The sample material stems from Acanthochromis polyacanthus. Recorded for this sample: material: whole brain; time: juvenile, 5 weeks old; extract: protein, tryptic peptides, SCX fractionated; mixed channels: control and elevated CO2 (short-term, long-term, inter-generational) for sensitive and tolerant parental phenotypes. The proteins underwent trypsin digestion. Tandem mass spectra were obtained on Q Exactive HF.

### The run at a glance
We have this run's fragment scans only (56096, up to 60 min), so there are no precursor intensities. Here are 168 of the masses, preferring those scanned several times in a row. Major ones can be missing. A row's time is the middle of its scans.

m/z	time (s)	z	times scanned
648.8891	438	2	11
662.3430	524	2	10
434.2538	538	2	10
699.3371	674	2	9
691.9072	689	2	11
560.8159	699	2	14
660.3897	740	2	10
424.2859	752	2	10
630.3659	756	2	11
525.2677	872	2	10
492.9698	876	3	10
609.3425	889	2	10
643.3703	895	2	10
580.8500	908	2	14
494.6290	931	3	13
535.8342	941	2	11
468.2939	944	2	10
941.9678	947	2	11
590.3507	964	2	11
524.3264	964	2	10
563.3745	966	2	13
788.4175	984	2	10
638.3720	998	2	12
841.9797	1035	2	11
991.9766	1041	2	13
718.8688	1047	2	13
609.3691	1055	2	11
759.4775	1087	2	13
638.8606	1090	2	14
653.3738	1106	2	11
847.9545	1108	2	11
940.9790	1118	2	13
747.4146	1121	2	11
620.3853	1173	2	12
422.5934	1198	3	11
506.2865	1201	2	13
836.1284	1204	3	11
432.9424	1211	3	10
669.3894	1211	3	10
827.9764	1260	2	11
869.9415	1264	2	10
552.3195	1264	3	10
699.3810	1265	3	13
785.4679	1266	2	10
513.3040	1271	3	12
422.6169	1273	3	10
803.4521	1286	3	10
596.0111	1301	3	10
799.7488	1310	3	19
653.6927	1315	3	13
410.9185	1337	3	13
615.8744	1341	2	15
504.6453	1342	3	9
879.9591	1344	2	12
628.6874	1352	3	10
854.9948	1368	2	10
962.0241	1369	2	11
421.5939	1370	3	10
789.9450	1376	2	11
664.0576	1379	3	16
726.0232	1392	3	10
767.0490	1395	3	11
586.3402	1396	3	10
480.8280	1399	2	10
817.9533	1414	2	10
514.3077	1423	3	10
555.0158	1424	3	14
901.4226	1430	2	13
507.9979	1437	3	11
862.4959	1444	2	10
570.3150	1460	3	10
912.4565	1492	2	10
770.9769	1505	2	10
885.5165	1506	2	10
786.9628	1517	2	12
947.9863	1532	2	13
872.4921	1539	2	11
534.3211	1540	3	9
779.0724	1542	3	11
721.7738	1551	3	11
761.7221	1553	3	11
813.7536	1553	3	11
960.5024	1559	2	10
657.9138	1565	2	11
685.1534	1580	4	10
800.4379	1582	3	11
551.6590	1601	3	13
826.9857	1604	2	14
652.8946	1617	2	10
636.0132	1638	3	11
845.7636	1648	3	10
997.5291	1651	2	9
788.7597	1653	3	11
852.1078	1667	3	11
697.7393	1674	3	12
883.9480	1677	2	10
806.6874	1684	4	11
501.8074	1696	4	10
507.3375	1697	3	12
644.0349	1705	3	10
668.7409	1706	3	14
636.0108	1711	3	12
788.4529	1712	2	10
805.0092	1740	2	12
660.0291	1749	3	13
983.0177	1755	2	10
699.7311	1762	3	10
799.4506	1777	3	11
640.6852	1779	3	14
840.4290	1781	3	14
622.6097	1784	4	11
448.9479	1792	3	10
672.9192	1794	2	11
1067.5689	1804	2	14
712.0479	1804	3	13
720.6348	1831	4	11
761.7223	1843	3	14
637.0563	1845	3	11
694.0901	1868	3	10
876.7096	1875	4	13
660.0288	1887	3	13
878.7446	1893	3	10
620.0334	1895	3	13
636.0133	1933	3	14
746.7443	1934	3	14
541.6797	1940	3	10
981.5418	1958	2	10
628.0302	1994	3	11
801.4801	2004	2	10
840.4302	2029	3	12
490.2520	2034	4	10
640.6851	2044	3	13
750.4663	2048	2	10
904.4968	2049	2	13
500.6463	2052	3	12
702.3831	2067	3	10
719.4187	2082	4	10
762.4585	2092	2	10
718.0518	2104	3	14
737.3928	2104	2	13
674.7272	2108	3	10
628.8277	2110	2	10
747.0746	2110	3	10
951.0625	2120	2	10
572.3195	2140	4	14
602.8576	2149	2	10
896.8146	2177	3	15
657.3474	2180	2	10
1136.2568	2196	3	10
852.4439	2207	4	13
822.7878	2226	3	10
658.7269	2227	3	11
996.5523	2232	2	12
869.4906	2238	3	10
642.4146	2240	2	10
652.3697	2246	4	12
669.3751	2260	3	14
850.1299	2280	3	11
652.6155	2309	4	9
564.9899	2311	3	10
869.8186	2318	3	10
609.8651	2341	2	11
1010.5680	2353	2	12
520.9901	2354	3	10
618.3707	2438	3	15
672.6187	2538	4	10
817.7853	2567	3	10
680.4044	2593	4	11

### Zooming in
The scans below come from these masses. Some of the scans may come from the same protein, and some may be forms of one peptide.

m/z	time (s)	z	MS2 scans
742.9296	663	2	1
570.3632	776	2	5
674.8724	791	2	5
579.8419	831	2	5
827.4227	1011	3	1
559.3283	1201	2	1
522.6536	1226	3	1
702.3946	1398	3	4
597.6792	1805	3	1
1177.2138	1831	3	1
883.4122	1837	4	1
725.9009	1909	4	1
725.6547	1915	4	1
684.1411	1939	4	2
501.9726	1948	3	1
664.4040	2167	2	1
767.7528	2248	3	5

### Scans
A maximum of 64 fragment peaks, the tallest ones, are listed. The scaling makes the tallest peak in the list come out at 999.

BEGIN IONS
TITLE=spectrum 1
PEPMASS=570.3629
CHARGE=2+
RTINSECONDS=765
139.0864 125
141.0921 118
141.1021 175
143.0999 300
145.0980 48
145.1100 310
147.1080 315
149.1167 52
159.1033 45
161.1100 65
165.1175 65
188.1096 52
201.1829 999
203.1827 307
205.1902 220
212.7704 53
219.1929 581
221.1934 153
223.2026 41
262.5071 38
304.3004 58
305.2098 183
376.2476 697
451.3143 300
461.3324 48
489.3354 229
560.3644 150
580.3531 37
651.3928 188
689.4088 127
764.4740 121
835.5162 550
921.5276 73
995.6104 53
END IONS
Annotated peaks: -
Interpretation: unassigned

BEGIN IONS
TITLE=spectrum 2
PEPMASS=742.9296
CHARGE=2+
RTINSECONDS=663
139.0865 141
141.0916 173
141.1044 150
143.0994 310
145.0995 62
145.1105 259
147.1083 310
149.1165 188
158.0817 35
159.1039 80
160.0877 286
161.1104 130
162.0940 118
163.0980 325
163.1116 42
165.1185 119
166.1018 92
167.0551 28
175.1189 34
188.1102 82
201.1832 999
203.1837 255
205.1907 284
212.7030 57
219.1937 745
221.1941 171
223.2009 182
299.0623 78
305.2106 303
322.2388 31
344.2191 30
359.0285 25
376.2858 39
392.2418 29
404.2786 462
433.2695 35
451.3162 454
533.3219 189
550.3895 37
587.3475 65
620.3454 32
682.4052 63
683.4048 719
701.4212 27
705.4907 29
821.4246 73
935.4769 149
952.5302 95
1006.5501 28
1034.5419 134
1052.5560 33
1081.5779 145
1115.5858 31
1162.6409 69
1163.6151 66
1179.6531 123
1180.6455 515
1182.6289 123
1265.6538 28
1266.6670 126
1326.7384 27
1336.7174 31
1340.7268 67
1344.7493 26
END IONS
Annotated peaks: 305.2106 is cleaved tag | 376.2858 is a1 | 404.2786 is b1 | 451.3162 is y1 | 533.3219 is b2 | 550.3895 is y2 | 620.3454 is b3 | 821.4246 is b5 | 935.4769 is b6 | 952.5302 is y6 | 1006.5501 is a7 | 1034.5419 is b7 | 1081.5779 is y7
Interpretation: (itraq8)-VESSNNVK(itraq8), near certain, 99%
Protein: SAP domain-containing ribonucleoprotein (A0A3Q1G0W9)

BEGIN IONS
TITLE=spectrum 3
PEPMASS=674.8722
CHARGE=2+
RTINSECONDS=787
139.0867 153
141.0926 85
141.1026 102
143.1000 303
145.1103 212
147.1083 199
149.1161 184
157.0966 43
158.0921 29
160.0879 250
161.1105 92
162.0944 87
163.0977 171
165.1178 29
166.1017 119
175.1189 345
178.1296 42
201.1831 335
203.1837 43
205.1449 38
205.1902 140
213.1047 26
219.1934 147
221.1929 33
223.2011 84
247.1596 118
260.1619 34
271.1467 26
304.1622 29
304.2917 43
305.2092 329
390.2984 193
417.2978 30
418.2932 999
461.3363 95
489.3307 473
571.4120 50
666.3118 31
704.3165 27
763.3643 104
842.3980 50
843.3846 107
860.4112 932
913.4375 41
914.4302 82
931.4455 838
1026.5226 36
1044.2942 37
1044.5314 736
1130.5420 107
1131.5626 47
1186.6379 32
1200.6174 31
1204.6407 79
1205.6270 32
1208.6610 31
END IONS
Annotated peaks: 158.0921 is y1-NH3 | 175.1189 is y1 | 304.1622 is y2 | 390.2984 is a1 | 418.2932 is b1 | 461.3363 is a2 | 489.3307 is b2 | 666.3118 is y6 | 763.3643 is y7 | 842.3980 is y8-H2O | 843.3846 is y8-NH3 | 860.4112 is y8 | 913.4375 is y9-H2O | 914.4302 is y9-NH3 | 931.4455 is y9
Interpretation: (itraq8)-IAPPSSSTER, near certain, 99%
Protein: SAP domain-containing ribonucleoprotein (A0A3Q1G0W9)

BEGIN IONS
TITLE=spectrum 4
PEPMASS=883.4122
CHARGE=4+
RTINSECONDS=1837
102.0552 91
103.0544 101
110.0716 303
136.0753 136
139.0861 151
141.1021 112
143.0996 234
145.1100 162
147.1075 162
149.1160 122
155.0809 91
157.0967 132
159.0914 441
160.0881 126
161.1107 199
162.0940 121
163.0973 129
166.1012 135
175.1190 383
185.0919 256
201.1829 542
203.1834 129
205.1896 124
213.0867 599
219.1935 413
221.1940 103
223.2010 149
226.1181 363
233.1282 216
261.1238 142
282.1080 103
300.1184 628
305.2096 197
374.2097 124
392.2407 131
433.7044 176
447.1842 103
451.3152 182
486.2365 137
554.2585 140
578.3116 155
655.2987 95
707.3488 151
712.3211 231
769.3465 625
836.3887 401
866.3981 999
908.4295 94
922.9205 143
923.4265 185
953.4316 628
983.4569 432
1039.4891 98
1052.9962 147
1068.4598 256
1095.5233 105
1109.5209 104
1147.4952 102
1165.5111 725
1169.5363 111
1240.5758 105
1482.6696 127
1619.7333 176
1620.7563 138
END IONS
Annotated peaks: 102.0552 is imm. E | 110.0716 is imm. H | 136.0753 is imm. Y | 155.0809 is internal PG | 157.0967 is internal SP-CO | 159.0914 is imm. W | 175.1190 is y1 | 185.0919 is internal SP | 213.0867 is internal PD | 226.1181 is internal PQ | 233.1282 is internal PY-CO | 261.1238 is internal PY | 282.1080 is internal PDS-H2O | 300.1184 is internal PDS | 305.2096 is cleaved tag | 392.2407 is b1 | 433.7044 is y8²⁺ | 447.1842 is internal FPDS | 486.2365 is internal PQPY | 554.2585 is y4 | 578.3116 is b3 | 655.2987 is y5 | 707.3488 is b4 | 712.3211 is y6 | 769.3465 is y7 | 836.3887 is b5 | 866.3981 is y8 | 922.9205 is b13²⁺ | 923.4265 is b13²⁺ M+1 | 953.4316 is y9 | 983.4569 is b6 | 1052.9962 is b15²⁺ | 1068.4598 is y10 | 1109.5209 is b16²⁺ | 1147.4952 is y11-H2O | 1165.5111 is y11 | 1169.5363 is b7 | 1240.5758 is b8 | 1482.6696 is b10 | 1619.7333 is b11
Interpretation: (itraq8)-SGEEEFWANQHPQPYIFPDSPGGTSYER isolated at M+1, near certain, 99%
Protein: NADH dehydrogenase [ubiquinone] 1 beta subcomplex subunit 9 (A0A3Q1GBZ3)

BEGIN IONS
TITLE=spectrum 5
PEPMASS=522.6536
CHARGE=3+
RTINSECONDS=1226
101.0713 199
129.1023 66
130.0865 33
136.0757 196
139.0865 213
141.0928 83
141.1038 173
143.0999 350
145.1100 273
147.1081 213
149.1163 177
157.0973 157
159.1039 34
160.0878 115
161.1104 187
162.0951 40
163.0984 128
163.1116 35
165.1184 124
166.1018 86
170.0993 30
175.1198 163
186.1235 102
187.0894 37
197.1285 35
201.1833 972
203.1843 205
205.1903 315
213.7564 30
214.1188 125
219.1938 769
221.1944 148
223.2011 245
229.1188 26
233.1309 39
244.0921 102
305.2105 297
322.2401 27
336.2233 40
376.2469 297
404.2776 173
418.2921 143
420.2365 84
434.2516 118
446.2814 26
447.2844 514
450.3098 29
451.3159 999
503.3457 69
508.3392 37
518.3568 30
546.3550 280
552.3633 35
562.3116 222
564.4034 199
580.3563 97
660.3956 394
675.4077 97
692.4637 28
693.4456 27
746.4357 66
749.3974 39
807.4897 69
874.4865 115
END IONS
Annotated peaks: 101.0713 is imm. Q | 305.2105 is cleaved tag | 376.2469 is b1 | 447.2844 is b2 | 451.3159 is y1 | 518.3568 is a3 | 546.3550 is b3 | 564.4034 is y2 | 660.3956 is b4 | 692.4637 is y3 | 807.4897 is y4 | 874.4865 is b6
Interpretation: (itraq8)-AAVNVDQLK(itraq8), near certain, 99%
Protein: SAP domain-containing ribonucleoprotein (A0A3Q1G0W9)

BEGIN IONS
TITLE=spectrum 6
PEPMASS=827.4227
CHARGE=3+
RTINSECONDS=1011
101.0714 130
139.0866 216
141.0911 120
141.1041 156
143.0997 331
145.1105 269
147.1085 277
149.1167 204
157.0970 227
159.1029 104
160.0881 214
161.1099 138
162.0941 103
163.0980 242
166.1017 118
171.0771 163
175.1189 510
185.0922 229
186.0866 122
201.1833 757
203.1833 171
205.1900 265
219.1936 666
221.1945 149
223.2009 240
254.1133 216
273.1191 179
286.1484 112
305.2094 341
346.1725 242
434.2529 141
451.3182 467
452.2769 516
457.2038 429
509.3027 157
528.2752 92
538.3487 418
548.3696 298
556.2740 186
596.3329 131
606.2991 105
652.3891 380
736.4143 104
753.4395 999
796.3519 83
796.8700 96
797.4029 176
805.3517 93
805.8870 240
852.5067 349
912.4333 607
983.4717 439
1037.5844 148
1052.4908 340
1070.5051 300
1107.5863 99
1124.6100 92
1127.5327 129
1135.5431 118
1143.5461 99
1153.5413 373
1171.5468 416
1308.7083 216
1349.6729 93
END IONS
Annotated peaks: 101.0714 is imm. Q | 157.0970 is internal PS-CO | 185.0922 is internal PS | 186.0866 is internal GQ | 273.1191 is internal SGQ | 305.2094 is cleaved tag | 451.3182 is y1 | 452.2769 is b1 | 457.2038 is internal PSSGQ | 509.3027 is b2 | 538.3487 is y2 | 556.2740 is internal PSSGQV | 596.3329 is b3 | 652.3891 is y3 | 736.4143 is y4-NH3 | 753.4395 is y4 | 797.4029 is b5 | 852.5067 is y5 | 912.4333 is b6 | 983.4717 is b7 | 1037.5844 is y7 | 1052.4908 is b8-H2O | 1070.5051 is b8 | 1107.5863 is y8-NH3 | 1124.6100 is y8 | 1153.5413 is b9-H2O | 1171.5468 is b9 | 1308.7083 is y10
Interpretation: (itraq8)-FGSSNDASTPSSGQVTNSK(itraq8) isolated at M+1, near certain, 99%
Protein: SAP domain-containing ribonucleoprotein (A0A3Q1G0W9)

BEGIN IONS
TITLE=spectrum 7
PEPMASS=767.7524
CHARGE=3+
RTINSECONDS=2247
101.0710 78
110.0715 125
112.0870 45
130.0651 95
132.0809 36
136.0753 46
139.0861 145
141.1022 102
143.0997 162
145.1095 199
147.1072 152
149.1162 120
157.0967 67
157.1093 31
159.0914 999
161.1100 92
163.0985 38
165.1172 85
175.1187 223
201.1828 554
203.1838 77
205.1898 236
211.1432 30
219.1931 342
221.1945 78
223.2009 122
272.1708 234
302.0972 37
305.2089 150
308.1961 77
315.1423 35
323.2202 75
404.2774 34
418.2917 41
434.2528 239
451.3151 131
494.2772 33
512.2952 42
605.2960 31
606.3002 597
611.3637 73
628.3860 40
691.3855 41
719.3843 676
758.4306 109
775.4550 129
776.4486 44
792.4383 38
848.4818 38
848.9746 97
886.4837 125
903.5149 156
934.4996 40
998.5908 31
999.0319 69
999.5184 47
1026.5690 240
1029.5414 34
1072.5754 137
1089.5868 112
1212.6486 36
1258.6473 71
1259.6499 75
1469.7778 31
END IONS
Annotated peaks: 101.0710 is imm. Q | 112.0870 is imm. R-NH3 | 157.1093 is y1-H2O | 159.0914 is imm. W | 175.1187 is y1 | 211.1432 is internal LP | 272.1708 is y2 | 305.2089 is cleaved tag | 308.1961 is internal LPP | 315.1423 is internal WQ | 434.2528 is b1 | 494.2772 is internal PPLW | 512.2952 is y4-NH3 | 606.3002 is b3 | 611.3637 is y5-NH3 | 628.3860 is y5 | 691.3855 is a4 | 719.3843 is b4 | 758.4306 is y6-NH3 | 775.4550 is y6 | 848.4818 is y13²⁺ | 886.4837 is y7-NH3 | 903.5149 is y7 | 934.4996 is y15²⁺ | 1026.5690 is b7 | 1072.5754 is y8-NH3 | 1089.5868 is y8 | 1212.6486 is b8 | 1258.6473 is y9-NH3 | 1259.6499 is y9-NH3 M+1
Interpretation: (itraq8)-EGDLPPLWWQFVTRPR, near certain, 99%
Protein: NADH dehydrogenase [ubiquinone] 1 beta subcomplex subunit 9 (A0A3Q1GBZ3)

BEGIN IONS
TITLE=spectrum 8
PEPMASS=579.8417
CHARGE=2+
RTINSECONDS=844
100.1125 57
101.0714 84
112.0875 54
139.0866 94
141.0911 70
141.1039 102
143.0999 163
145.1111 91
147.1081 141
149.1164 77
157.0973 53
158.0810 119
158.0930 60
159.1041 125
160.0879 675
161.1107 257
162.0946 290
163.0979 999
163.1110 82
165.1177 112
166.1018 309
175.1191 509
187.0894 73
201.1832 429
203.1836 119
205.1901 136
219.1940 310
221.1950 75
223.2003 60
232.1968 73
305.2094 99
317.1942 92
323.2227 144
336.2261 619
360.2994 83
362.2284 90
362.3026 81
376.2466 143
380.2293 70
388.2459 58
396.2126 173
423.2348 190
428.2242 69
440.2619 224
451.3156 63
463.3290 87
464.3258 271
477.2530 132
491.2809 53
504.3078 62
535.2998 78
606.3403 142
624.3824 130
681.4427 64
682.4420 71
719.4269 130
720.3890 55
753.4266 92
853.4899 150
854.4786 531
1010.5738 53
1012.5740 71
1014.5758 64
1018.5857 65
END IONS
Annotated peaks: 112.0875 is imm. R-NH3 | 158.0930 is y1-NH3 | 175.1191 is y1 | 423.2348 is y4-NH3 | 440.2619 is y4 | 535.2998 is b2 | 606.3403 is b3 | 624.3824 is y6 | 719.4269 is b4 | 753.4266 is y7
Interpretation: (itraq8)-TEALPPAR, near certain, 99%
Protein: NADH dehydrogenase [ubiquinone] 1 beta subcomplex subunit 9 (A0A3Q1GBZ3)

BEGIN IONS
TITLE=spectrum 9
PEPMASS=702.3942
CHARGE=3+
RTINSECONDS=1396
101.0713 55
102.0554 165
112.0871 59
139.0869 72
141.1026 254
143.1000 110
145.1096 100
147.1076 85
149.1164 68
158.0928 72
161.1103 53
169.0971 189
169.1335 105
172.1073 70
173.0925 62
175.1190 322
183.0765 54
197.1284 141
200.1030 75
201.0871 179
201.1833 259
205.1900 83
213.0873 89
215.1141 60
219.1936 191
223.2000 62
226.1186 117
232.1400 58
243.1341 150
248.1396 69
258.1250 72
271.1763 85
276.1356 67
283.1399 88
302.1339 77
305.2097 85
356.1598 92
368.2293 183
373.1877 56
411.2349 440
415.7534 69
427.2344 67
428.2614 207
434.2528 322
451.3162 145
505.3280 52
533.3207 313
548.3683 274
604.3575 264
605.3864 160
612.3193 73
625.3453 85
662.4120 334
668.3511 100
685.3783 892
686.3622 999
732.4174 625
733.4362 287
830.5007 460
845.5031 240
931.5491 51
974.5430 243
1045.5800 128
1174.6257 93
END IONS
Annotated peaks: 101.0713 is imm. Q | 102.0554 is imm. E | 226.1186 is internal PAG | 283.1399 is internal PAGG | 302.1339 is internal AET | 305.2097 is cleaved tag | 415.7534 is y6²⁺ | 434.2528 is b1 | 451.3162 is y1 | 505.3280 is a2 | 533.3207 is b2 | 548.3683 is y2 | 604.3575 is b3 | 605.3864 is y3 | 662.4120 is y4 | 732.4174 is b4 | 830.5007 is y6 | 845.5031 is b5 | 931.5491 is y7 | 974.5430 is b6 | 1045.5800 is b7 | 1174.6257 is b8
Interpretation: (itraq8)-EVAQLEAETPAGGPK(itraq8), near certain, 99%
Protein: NADH dehydrogenase [ubiquinone] 1 beta subcomplex subunit 9 (A0A3Q1GBZ3)

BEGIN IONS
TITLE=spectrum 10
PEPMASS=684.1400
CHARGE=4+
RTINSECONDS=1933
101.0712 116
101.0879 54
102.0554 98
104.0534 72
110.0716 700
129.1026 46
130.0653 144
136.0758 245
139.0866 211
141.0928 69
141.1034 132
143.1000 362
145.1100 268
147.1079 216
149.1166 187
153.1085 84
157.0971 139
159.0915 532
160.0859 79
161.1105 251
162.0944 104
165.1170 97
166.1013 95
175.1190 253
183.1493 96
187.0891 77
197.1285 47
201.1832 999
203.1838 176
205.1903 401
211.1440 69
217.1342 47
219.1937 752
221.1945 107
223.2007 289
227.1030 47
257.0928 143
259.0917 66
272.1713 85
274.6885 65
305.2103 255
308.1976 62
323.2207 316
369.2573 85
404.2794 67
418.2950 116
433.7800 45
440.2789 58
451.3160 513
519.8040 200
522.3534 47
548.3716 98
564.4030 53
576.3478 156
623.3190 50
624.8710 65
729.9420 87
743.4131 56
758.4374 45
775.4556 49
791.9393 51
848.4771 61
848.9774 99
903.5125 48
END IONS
Relative to scan 7, the neutral mass is about 432.30 Da heavier. The peaks in common include scan 7's y1, y2, y6, y7 and y13²⁺.
Annotated peaks: 101.0712 is imm. Q | 102.0554 is imm. E | 159.0915 is imm. W | 175.1190 is y1 | 272.1713 is y2 | 305.2103 is cleaved tag | 369.2573 is b1²⁺ | 433.7800 is b2²⁺ | 519.8040 is b4²⁺ | 576.3478 is b5²⁺ | 624.8710 is b6²⁺ | 729.9420 is b8²⁺ | 743.4131 is y11²⁺ | 758.4374 is y6-NH3 | 775.4556 is y6 | 791.9393 is y12²⁺ | 848.4771 is y13²⁺ | 848.9774 is y13²⁺ M+1 | 903.5125 is y7
Interpretation: (itraq8)-K(itraq8)EGDLPPLWWQFVTRPR, near certain, 99%
Protein: NADH dehydrogenase [ubiquinone] 1 beta subcomplex subunit 9 (A0A3Q1GBZ3)

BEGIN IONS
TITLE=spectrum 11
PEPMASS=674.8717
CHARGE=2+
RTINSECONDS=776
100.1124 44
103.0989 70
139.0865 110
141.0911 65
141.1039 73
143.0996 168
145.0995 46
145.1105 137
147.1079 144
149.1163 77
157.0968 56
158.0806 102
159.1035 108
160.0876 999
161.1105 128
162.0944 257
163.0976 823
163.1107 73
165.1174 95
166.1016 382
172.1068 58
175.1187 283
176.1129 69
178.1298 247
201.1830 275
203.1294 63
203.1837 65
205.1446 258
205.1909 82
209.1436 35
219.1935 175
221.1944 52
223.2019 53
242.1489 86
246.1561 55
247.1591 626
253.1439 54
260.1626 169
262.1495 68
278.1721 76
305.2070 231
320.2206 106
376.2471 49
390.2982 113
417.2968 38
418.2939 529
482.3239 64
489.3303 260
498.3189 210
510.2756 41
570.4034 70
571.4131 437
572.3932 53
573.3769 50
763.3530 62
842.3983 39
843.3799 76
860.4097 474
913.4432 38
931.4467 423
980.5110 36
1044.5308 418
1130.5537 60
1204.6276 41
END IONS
Same precursor as scan 3 and at about the same time. Shared peaks include that scan's b1, b2, y1, y7, y8 and y9.
Annotated peaks: 175.1187 is y1 | 390.2982 is a1 | 418.2939 is b1 | 489.3303 is b2 | 763.3530 is y7 | 842.3983 is y8-H2O | 843.3799 is y8-NH3 | 860.4097 is y8 | 913.4432 is y9-H2O | 931.4467 is y9
Interpretation: (itraq8)-IAPPSSSTER, very likely, 90%
Protein: SAP domain-containing ribonucleoprotein (A0A3Q1G0W9)

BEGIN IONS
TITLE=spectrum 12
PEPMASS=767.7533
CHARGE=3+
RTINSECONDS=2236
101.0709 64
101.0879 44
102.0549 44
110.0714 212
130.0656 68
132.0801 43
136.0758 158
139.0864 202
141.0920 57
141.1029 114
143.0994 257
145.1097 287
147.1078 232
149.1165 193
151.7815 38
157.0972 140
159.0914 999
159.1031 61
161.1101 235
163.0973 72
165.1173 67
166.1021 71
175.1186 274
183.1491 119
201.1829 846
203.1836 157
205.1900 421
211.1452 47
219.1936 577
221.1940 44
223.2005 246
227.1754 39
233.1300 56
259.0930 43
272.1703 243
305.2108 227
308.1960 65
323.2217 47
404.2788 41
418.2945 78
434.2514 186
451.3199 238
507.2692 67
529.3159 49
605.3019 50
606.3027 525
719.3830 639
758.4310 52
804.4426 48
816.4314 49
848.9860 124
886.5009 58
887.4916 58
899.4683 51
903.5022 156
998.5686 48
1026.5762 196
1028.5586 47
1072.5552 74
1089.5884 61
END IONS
The same precursor as scan 7 and at about the same time. The peaks in common include that scan's b1, b3, b4, b7, y1, y2, y7 and y8.
Annotated peaks: 101.0709 is imm. Q | 102.0549 is imm. E | 159.0914 is imm. W | 175.1186 is y1 | 272.1703 is y2 | 305.2108 is cleaved tag | 308.1960 is internal LPP | 434.2514 is b1 | 529.3159 is y4 | 606.3027 is b3 | 719.3830 is b4 | 758.4310 is y6-NH3 | 816.4314 is b5 | 886.5009 is y7-NH3 | 903.5022 is y7 | 1026.5762 is b7 | 1072.5552 is y8-NH3 | 1089.5884 is y8
Interpretation: (itraq8)-EGDLPPLWWQFVTRPR, near certain, 99%
Protein: NADH dehydrogenase [ubiquinone] 1 beta subcomplex subunit 9 (A0A3Q1GBZ3)

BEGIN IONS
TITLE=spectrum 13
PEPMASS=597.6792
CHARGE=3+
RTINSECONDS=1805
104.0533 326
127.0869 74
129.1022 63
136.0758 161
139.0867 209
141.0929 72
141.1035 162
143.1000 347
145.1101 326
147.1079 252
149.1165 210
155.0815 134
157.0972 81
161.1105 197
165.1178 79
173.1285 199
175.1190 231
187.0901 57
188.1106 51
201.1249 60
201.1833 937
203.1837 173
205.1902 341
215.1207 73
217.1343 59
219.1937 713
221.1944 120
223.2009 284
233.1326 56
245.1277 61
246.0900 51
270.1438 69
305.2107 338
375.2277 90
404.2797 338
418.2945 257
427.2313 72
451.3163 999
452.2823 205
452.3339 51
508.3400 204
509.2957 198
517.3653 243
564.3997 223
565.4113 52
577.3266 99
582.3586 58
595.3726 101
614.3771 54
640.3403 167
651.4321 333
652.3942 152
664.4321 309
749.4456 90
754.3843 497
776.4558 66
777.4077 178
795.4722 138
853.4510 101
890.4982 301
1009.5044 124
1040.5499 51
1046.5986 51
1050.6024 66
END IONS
Annotated peaks: 104.0533 is imm. M | 305.2107 is cleaved tag | 451.3163 is y1 | 452.2823 is b1 | 509.2957 is b2 | 564.3997 is y2 | 640.3403 is b3 | 651.4321 is y3 | 754.3843 is b4 | 853.4510 is b5 | 1009.5044 is b7-H2O
Interpretation: (itraq8)-FGMNVSSISLK(itraq8), near certain, 99%
Protein: SAP domain-containing ribonucleoprotein (A0A3Q1G0W9)

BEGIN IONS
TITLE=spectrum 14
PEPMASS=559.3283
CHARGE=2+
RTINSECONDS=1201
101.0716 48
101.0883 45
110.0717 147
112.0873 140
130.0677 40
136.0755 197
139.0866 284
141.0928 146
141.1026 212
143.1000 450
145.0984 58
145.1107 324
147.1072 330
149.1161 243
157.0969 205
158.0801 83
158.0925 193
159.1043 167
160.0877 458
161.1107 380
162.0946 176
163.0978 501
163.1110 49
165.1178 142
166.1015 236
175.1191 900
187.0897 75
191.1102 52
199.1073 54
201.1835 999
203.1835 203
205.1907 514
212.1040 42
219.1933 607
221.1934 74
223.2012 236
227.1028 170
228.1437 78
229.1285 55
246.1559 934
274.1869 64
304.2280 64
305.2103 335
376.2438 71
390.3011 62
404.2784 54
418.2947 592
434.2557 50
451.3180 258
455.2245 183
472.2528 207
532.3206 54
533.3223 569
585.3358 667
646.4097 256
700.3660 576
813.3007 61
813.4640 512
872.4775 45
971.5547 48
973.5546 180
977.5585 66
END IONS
Annotated peaks: 112.0873 is imm. R-NH3 | 158.0925 is y1-NH3 | 175.1191 is y1 | 228.1437 is y2-H2O | 229.1285 is y2-NH3 | 246.1559 is y2 | 305.2103 is cleaved tag | 390.3011 is a1 | 418.2947 is b1 | 455.2245 is y4-NH3 | 472.2528 is y4 | 533.3223 is b2 | 585.3358 is y5 | 646.4097 is b3 | 700.3660 is y6
Interpretation: (itraq8)-LDIPEAR, very likely, 95%
Protein: Plexin b2b (A0A3Q1FTE5)

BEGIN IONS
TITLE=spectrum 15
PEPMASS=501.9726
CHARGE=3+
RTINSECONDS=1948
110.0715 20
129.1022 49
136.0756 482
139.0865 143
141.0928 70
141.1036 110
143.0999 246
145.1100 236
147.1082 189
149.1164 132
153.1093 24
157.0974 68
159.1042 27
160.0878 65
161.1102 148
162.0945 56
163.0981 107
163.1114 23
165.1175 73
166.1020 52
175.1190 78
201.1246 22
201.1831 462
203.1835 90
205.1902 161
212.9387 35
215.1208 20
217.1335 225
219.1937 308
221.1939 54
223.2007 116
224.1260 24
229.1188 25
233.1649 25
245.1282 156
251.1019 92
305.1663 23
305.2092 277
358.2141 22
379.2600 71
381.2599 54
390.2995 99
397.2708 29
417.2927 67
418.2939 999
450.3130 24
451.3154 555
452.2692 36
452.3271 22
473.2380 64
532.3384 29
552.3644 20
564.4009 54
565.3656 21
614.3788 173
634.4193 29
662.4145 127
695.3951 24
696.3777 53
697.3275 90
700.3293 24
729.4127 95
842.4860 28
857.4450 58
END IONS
Annotated peaks: 136.0756 is imm. Y | 305.2092 is cleaved tag | 390.2995 is a1 | 418.2939 is b1 | 451.3154 is y1 | 473.2380 is internal PFLD | 614.3788 is y2 | 634.4193 is a3 | 662.4145 is b3 | 842.4860 is y4
Interpretation: (itraq8)-IPFLDYK(itraq8), near certain, 98%
Protein: Plexin b2b (A0A3Q1FTE5)

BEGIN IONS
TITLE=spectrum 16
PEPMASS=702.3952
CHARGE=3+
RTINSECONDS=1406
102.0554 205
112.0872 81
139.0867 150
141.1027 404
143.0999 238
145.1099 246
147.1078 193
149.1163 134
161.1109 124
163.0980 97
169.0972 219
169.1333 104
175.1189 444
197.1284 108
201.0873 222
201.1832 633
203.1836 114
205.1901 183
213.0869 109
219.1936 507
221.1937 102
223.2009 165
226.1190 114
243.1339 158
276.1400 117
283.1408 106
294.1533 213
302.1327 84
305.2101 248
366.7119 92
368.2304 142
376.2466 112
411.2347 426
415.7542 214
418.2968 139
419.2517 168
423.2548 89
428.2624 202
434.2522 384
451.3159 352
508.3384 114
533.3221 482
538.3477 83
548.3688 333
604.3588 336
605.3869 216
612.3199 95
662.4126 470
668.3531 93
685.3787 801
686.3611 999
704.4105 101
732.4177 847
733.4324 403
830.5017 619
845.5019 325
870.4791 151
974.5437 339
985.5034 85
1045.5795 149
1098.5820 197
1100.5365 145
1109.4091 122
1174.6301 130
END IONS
The same precursor as scan 9 and at about the same time. Shared peaks include that scan's b7, b8, y1, y2, y3, y4, y6 and y6²⁺.
Annotated peaks: 102.0554 is imm. E | 226.1190 is internal PAG | 283.1408 is internal PAGG | 302.1327 is internal AET | 305.2101 is cleaved tag | 415.7542 is y6²⁺ | 434.2522 is b1 | 451.3159 is y1 | 533.3221 is b2 | 548.3688 is y2 | 604.3588 is b3 | 605.3869 is y3 | 662.4126 is y4 | 732.4177 is b4 | 830.5017 is y6 | 845.5019 is b5 | 974.5437 is b6 | 1045.5795 is b7 | 1174.6301 is b8
Interpretation: (itraq8)-EVAQLEAETPAGGPK(itraq8), near certain, 99%
Protein: NADH dehydrogenase [ubiquinone] 1 beta subcomplex subunit 9 (A0A3Q1GBZ3)

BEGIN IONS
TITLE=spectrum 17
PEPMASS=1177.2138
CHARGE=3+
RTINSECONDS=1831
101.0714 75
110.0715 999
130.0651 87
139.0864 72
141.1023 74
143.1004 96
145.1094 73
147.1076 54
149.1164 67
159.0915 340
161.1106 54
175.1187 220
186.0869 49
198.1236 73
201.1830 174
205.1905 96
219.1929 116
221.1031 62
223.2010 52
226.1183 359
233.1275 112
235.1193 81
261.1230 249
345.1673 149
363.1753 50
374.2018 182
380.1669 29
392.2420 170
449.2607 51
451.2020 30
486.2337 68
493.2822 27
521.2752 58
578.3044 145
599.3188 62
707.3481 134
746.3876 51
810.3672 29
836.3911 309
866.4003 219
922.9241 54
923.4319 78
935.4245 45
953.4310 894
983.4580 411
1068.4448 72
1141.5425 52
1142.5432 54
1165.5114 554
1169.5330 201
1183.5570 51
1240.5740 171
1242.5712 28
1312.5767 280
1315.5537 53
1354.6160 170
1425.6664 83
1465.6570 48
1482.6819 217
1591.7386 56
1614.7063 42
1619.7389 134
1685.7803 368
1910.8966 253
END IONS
Annotated peaks: 101.0714 is imm. Q | 110.0715 is imm. H | 159.0915 is imm. W | 175.1187 is y1 | 186.0869 is internal AN | 198.1236 is internal PQ-CO | 226.1183 is internal PQ | 233.1275 is internal PY-CO | 235.1193 is internal HP | 261.1230 is internal PY | 363.1753 is internal QHP | 380.1669 is internal NQH | 392.2420 is b1 | 449.2607 is b2 | 451.2020 is internal ANQH | 486.2337 is internal PQPY | 521.2752 is internal PYIF | 578.3044 is b3 | 599.3188 is internal PQPYI | 707.3481 is b4 | 746.3876 is internal PQPYIF | 810.3672 is b11²⁺ | 836.3911 is b5 | 866.4003 is y8 | 922.9241 is b13²⁺ | 923.4319 is b13²⁺ M+1 | 935.4245 is y9-H2O | 953.4310 is y9 | 983.4580 is b6 | 1068.4448 is y10 | 1141.5425 is a7 | 1142.5432 is a7 M+1 | 1165.5114 is y11 | 1169.5330 is b7 | 1240.5740 is b8 | 1312.5767 is y12 | 1354.6160 is b9 | 1425.6664 is y13 | 1465.6570 is b10-NH3 | 1482.6819 is b10 | 1591.7386 is a11 | 1619.7389 is b11 | 1685.7803 is y15 | 1910.8966 is y17
Interpretation: (itraq8)-SGEEEFWANQHPQPYIFPDSPGGTSYER, near certain, 99%
Protein: NADH dehydrogenase [ubiquinone] 1 beta subcomplex subunit 9 (A0A3Q1GBZ3)

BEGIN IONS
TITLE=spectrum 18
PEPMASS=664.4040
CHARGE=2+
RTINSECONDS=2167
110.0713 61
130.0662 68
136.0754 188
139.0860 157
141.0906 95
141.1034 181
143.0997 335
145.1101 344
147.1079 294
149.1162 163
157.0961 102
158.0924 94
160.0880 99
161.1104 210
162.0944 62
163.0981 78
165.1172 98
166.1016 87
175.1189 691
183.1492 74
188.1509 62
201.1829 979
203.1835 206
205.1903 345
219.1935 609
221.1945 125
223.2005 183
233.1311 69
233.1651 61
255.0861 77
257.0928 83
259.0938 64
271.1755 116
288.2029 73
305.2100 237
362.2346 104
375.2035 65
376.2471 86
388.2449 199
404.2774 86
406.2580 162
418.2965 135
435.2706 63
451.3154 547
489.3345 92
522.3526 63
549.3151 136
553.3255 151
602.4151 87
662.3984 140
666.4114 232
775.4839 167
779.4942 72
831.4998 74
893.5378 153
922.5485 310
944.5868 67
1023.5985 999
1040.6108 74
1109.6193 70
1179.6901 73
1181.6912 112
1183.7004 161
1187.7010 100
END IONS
Annotated peaks: 158.0924 is y1-NH3 | 175.1189 is y1 | 271.1755 is y2-NH3 | 288.2029 is y2 | 305.2100 is cleaved tag | 375.2035 is internal INF | 388.2449 is y6²⁺ | 406.2580 is b1 | 435.2706 is y3 | 549.3151 is y4 | 553.3255 is b2 | 662.3984 is y5 | 666.4114 is b3 | 775.4839 is y6 | 779.4942 is b4 | 893.5378 is b5 | 922.5485 is y7 | 1040.6108 is b6
Interpretation: (itraq8)-TFLINFIR, near certain, 99%
Protein: Plexin b2b (A0A3Q1FTE5)

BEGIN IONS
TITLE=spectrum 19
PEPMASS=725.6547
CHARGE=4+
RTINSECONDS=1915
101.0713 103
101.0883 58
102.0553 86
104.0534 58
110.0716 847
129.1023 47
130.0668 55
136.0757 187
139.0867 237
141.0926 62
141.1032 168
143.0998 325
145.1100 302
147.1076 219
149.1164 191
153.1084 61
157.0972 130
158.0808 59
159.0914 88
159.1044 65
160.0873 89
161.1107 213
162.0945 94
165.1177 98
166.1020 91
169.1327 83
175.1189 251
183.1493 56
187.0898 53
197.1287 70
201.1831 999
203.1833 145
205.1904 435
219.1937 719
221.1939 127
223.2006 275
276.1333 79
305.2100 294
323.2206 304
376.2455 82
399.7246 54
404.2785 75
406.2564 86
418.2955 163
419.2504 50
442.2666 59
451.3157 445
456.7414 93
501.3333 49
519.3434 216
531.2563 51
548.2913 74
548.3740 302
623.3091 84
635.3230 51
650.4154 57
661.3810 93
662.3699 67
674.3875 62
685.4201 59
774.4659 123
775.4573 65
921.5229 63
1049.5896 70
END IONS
Annotated peaks: 101.0713 is imm. Q | 102.0553 is imm. E | 110.0716 is imm. H | 305.2100 is cleaved tag | 406.2564 is b1 | 451.3157 is y1 | 501.3333 is b2-H2O | 519.3434 is b2 | 531.2563 is internal PSAFQ | 548.3740 is y2 | 674.3875 is y9²⁺ | 685.4201 is y3 | 774.4659 is b5 | 921.5229 is b6 | 1049.5896 is b7
Interpretation: (itraq8)-TIPSAFQFLENPTVLDHHPK(itraq8), very likely, 90%
Protein: Plexin b2b (A0A3Q1FTE5)

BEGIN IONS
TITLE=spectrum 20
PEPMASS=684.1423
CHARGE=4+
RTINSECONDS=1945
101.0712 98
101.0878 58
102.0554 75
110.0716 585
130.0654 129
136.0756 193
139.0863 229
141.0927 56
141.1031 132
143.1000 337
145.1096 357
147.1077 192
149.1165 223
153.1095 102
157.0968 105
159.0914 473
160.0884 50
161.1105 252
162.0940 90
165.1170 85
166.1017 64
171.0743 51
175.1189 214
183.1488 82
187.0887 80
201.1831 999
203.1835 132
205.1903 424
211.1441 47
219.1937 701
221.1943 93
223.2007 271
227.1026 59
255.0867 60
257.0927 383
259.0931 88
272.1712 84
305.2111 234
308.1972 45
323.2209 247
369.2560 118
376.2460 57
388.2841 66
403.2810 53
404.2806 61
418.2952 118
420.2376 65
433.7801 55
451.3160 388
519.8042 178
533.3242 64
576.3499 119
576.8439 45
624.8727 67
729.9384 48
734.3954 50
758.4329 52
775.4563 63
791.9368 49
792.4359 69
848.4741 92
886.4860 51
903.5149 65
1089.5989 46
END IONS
The same precursor as scan 10 and at about the same time. Recurring here: scan 10's b6²⁺, b8²⁺, y1, y2, y6, y7, y12²⁺ and y13²⁺.
Annotated peaks: 101.0712 is imm. Q | 102.0554 is imm. E | 159.0914 is imm. W | 175.1189 is y1 | 272.1712 is y2 | 305.2111 is cleaved tag | 369.2560 is b1²⁺ | 433.7801 is b2²⁺ | 519.8042 is b4²⁺ | 576.3499 is b5²⁺ | 624.8727 is b6²⁺ | 729.9384 is b8²⁺ | 734.3954 is y11-H2O²⁺ | 758.4329 is y6-NH3 | 775.4563 is y6 | 791.9368 is y12²⁺ | 792.4359 is y12²⁺ M+1 | 848.4741 is y13²⁺ | 886.4860 is y7-NH3 | 903.5149 is y7 | 1089.5989 is y8
Interpretation: (itraq8)-K(itraq8)EGDLPPLWWQFVTRPR, near certain, 99%
Protein: NADH dehydrogenase [ubiquinone] 1 beta subcomplex subunit 9 (A0A3Q1GBZ3)

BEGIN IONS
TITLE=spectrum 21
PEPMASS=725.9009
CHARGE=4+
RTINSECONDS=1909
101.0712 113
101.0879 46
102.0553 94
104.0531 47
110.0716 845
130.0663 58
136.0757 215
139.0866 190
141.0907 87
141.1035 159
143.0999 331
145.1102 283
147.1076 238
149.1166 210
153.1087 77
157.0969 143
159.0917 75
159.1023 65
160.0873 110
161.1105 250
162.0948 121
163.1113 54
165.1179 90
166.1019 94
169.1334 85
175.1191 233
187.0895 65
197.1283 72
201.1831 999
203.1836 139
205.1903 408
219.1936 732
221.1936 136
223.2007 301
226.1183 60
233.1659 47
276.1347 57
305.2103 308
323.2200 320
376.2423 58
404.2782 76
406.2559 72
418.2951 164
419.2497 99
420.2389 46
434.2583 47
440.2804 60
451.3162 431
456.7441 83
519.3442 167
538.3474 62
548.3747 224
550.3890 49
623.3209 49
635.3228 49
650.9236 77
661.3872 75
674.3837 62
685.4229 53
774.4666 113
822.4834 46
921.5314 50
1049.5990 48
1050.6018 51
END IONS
Annotated peaks: 101.0712 is imm. Q | 102.0553 is imm. E | 110.0716 is imm. H | 305.2103 is cleaved tag | 406.2559 is b1 | 451.3162 is y1 | 519.3442 is b2 | 548.3747 is y2 | 674.3837 is y9²⁺ | 685.4229 is y3 | 774.4666 is b5 | 822.4834 is y4 | 921.5314 is b6 | 1049.5990 is b7 | 1050.6018 is y6
Interpretation: (itraq8)-TIPSAFQFLENPTVLDHHPK(itraq8) isolated at M+1, toss-up, 60%; (itraq8)-TIPSAFQFLEN(deam)PTVLDHHPK(itraq8), long shot, 35%
The extra dalton could be deamidation or an isotope peak.
Protein: Plexin b2b (A0A3Q1FTE5)

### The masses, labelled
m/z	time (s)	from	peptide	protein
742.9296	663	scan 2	(itraq8)-VESSNNVK(itraq8)	SAP domain-containing ribonucleoprotein (A0A3Q1G0W9)
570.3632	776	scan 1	unknown	-
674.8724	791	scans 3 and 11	(itraq8)-IAPPSSSTER	SAP domain-containing ribonucleoprotein (A0A3Q1G0W9)
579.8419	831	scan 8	(itraq8)-TEALPPAR	NADH dehydrogenase [ubiquinone] 1 beta subcomplex subunit 9 (A0A3Q1GBZ3)
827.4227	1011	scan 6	(itraq8)-FGSSNDASTPSSGQVTNSK(itraq8) isolated at M+1	SAP domain-containing ribonucleoprotein (A0A3Q1G0W9)
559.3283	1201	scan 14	(itraq8)-LDIPEAR	Plexin b2b (A0A3Q1FTE5)
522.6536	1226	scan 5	(itraq8)-AAVNVDQLK(itraq8)	SAP domain-containing ribonucleoprotein (A0A3Q1G0W9)
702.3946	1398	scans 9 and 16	(itraq8)-EVAQLEAETPAGGPK(itraq8)	NADH dehydrogenase [ubiquinone] 1 beta subcomplex subunit 9 (A0A3Q1GBZ3)
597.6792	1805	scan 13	(itraq8)-FGMNVSSISLK(itraq8)	SAP domain-containing ribonucleoprotein (A0A3Q1G0W9)
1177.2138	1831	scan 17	(itraq8)-SGEEEFWANQHPQPYIFPDSPGGTSYER	NADH dehydrogenase [ubiquinone] 1 beta subcomplex subunit 9 (A0A3Q1GBZ3)
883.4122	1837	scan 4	(itraq8)-SGEEEFWANQHPQPYIFPDSPGGTSYER isolated at M+1	NADH dehydrogenase [ubiquinone] 1 beta subcomplex subunit 9 (A0A3Q1GBZ3)
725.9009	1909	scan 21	(itraq8)-TIPSAFQFLENPTVLDHHPK(itraq8) isolated at M+1 (uncertain)	Plexin b2b (A0A3Q1FTE5)
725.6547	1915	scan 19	(itraq8)-TIPSAFQFLENPTVLDHHPK(itraq8)	Plexin b2b (A0A3Q1FTE5)
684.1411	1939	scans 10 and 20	(itraq8)-K(itraq8)EGDLPPLWWQFVTRPR	NADH dehydrogenase [ubiquinone] 1 beta subcomplex subunit 9 (A0A3Q1GBZ3)
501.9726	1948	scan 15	(itraq8)-IPFLDYK(itraq8)	Plexin b2b (A0A3Q1FTE5)
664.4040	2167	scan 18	(itraq8)-TFLINFIR	Plexin b2b (A0A3Q1FTE5)
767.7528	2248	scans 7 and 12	(itraq8)-EGDLPPLWWQFVTRPR	NADH dehydrogenase [ubiquinone] 1 beta subcomplex subunit 9 (A0A3Q1GBZ3)

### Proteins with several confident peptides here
- Scans 2, 3, 5, 6, 11 and 13: 5 peptides of SAP domain-containing ribonucleoprotein (A0A3Q1G0W9). These scans cover residues 93-100, 121-130, 155-182 and 188-198 of its 276 residues.
- Scans 4, 7, 8, 9, 10, 12, 16, 17 and 20: 5 peptides of NADH dehydrogenase [ubiquinone] 1 beta subcomplex subunit 9 (A0A3Q1GBZ3). These scans cover residues 62-89 and 132-171 of its 175 residues.
- Scans 14, 15, 18, 19 and 21: 4 peptides of Plexin b2b (A0A3Q1FTE5). These scans cover residues 1011-1030, 1289-1295, 1319-1325 and 1344-1351 of its 1854 residues.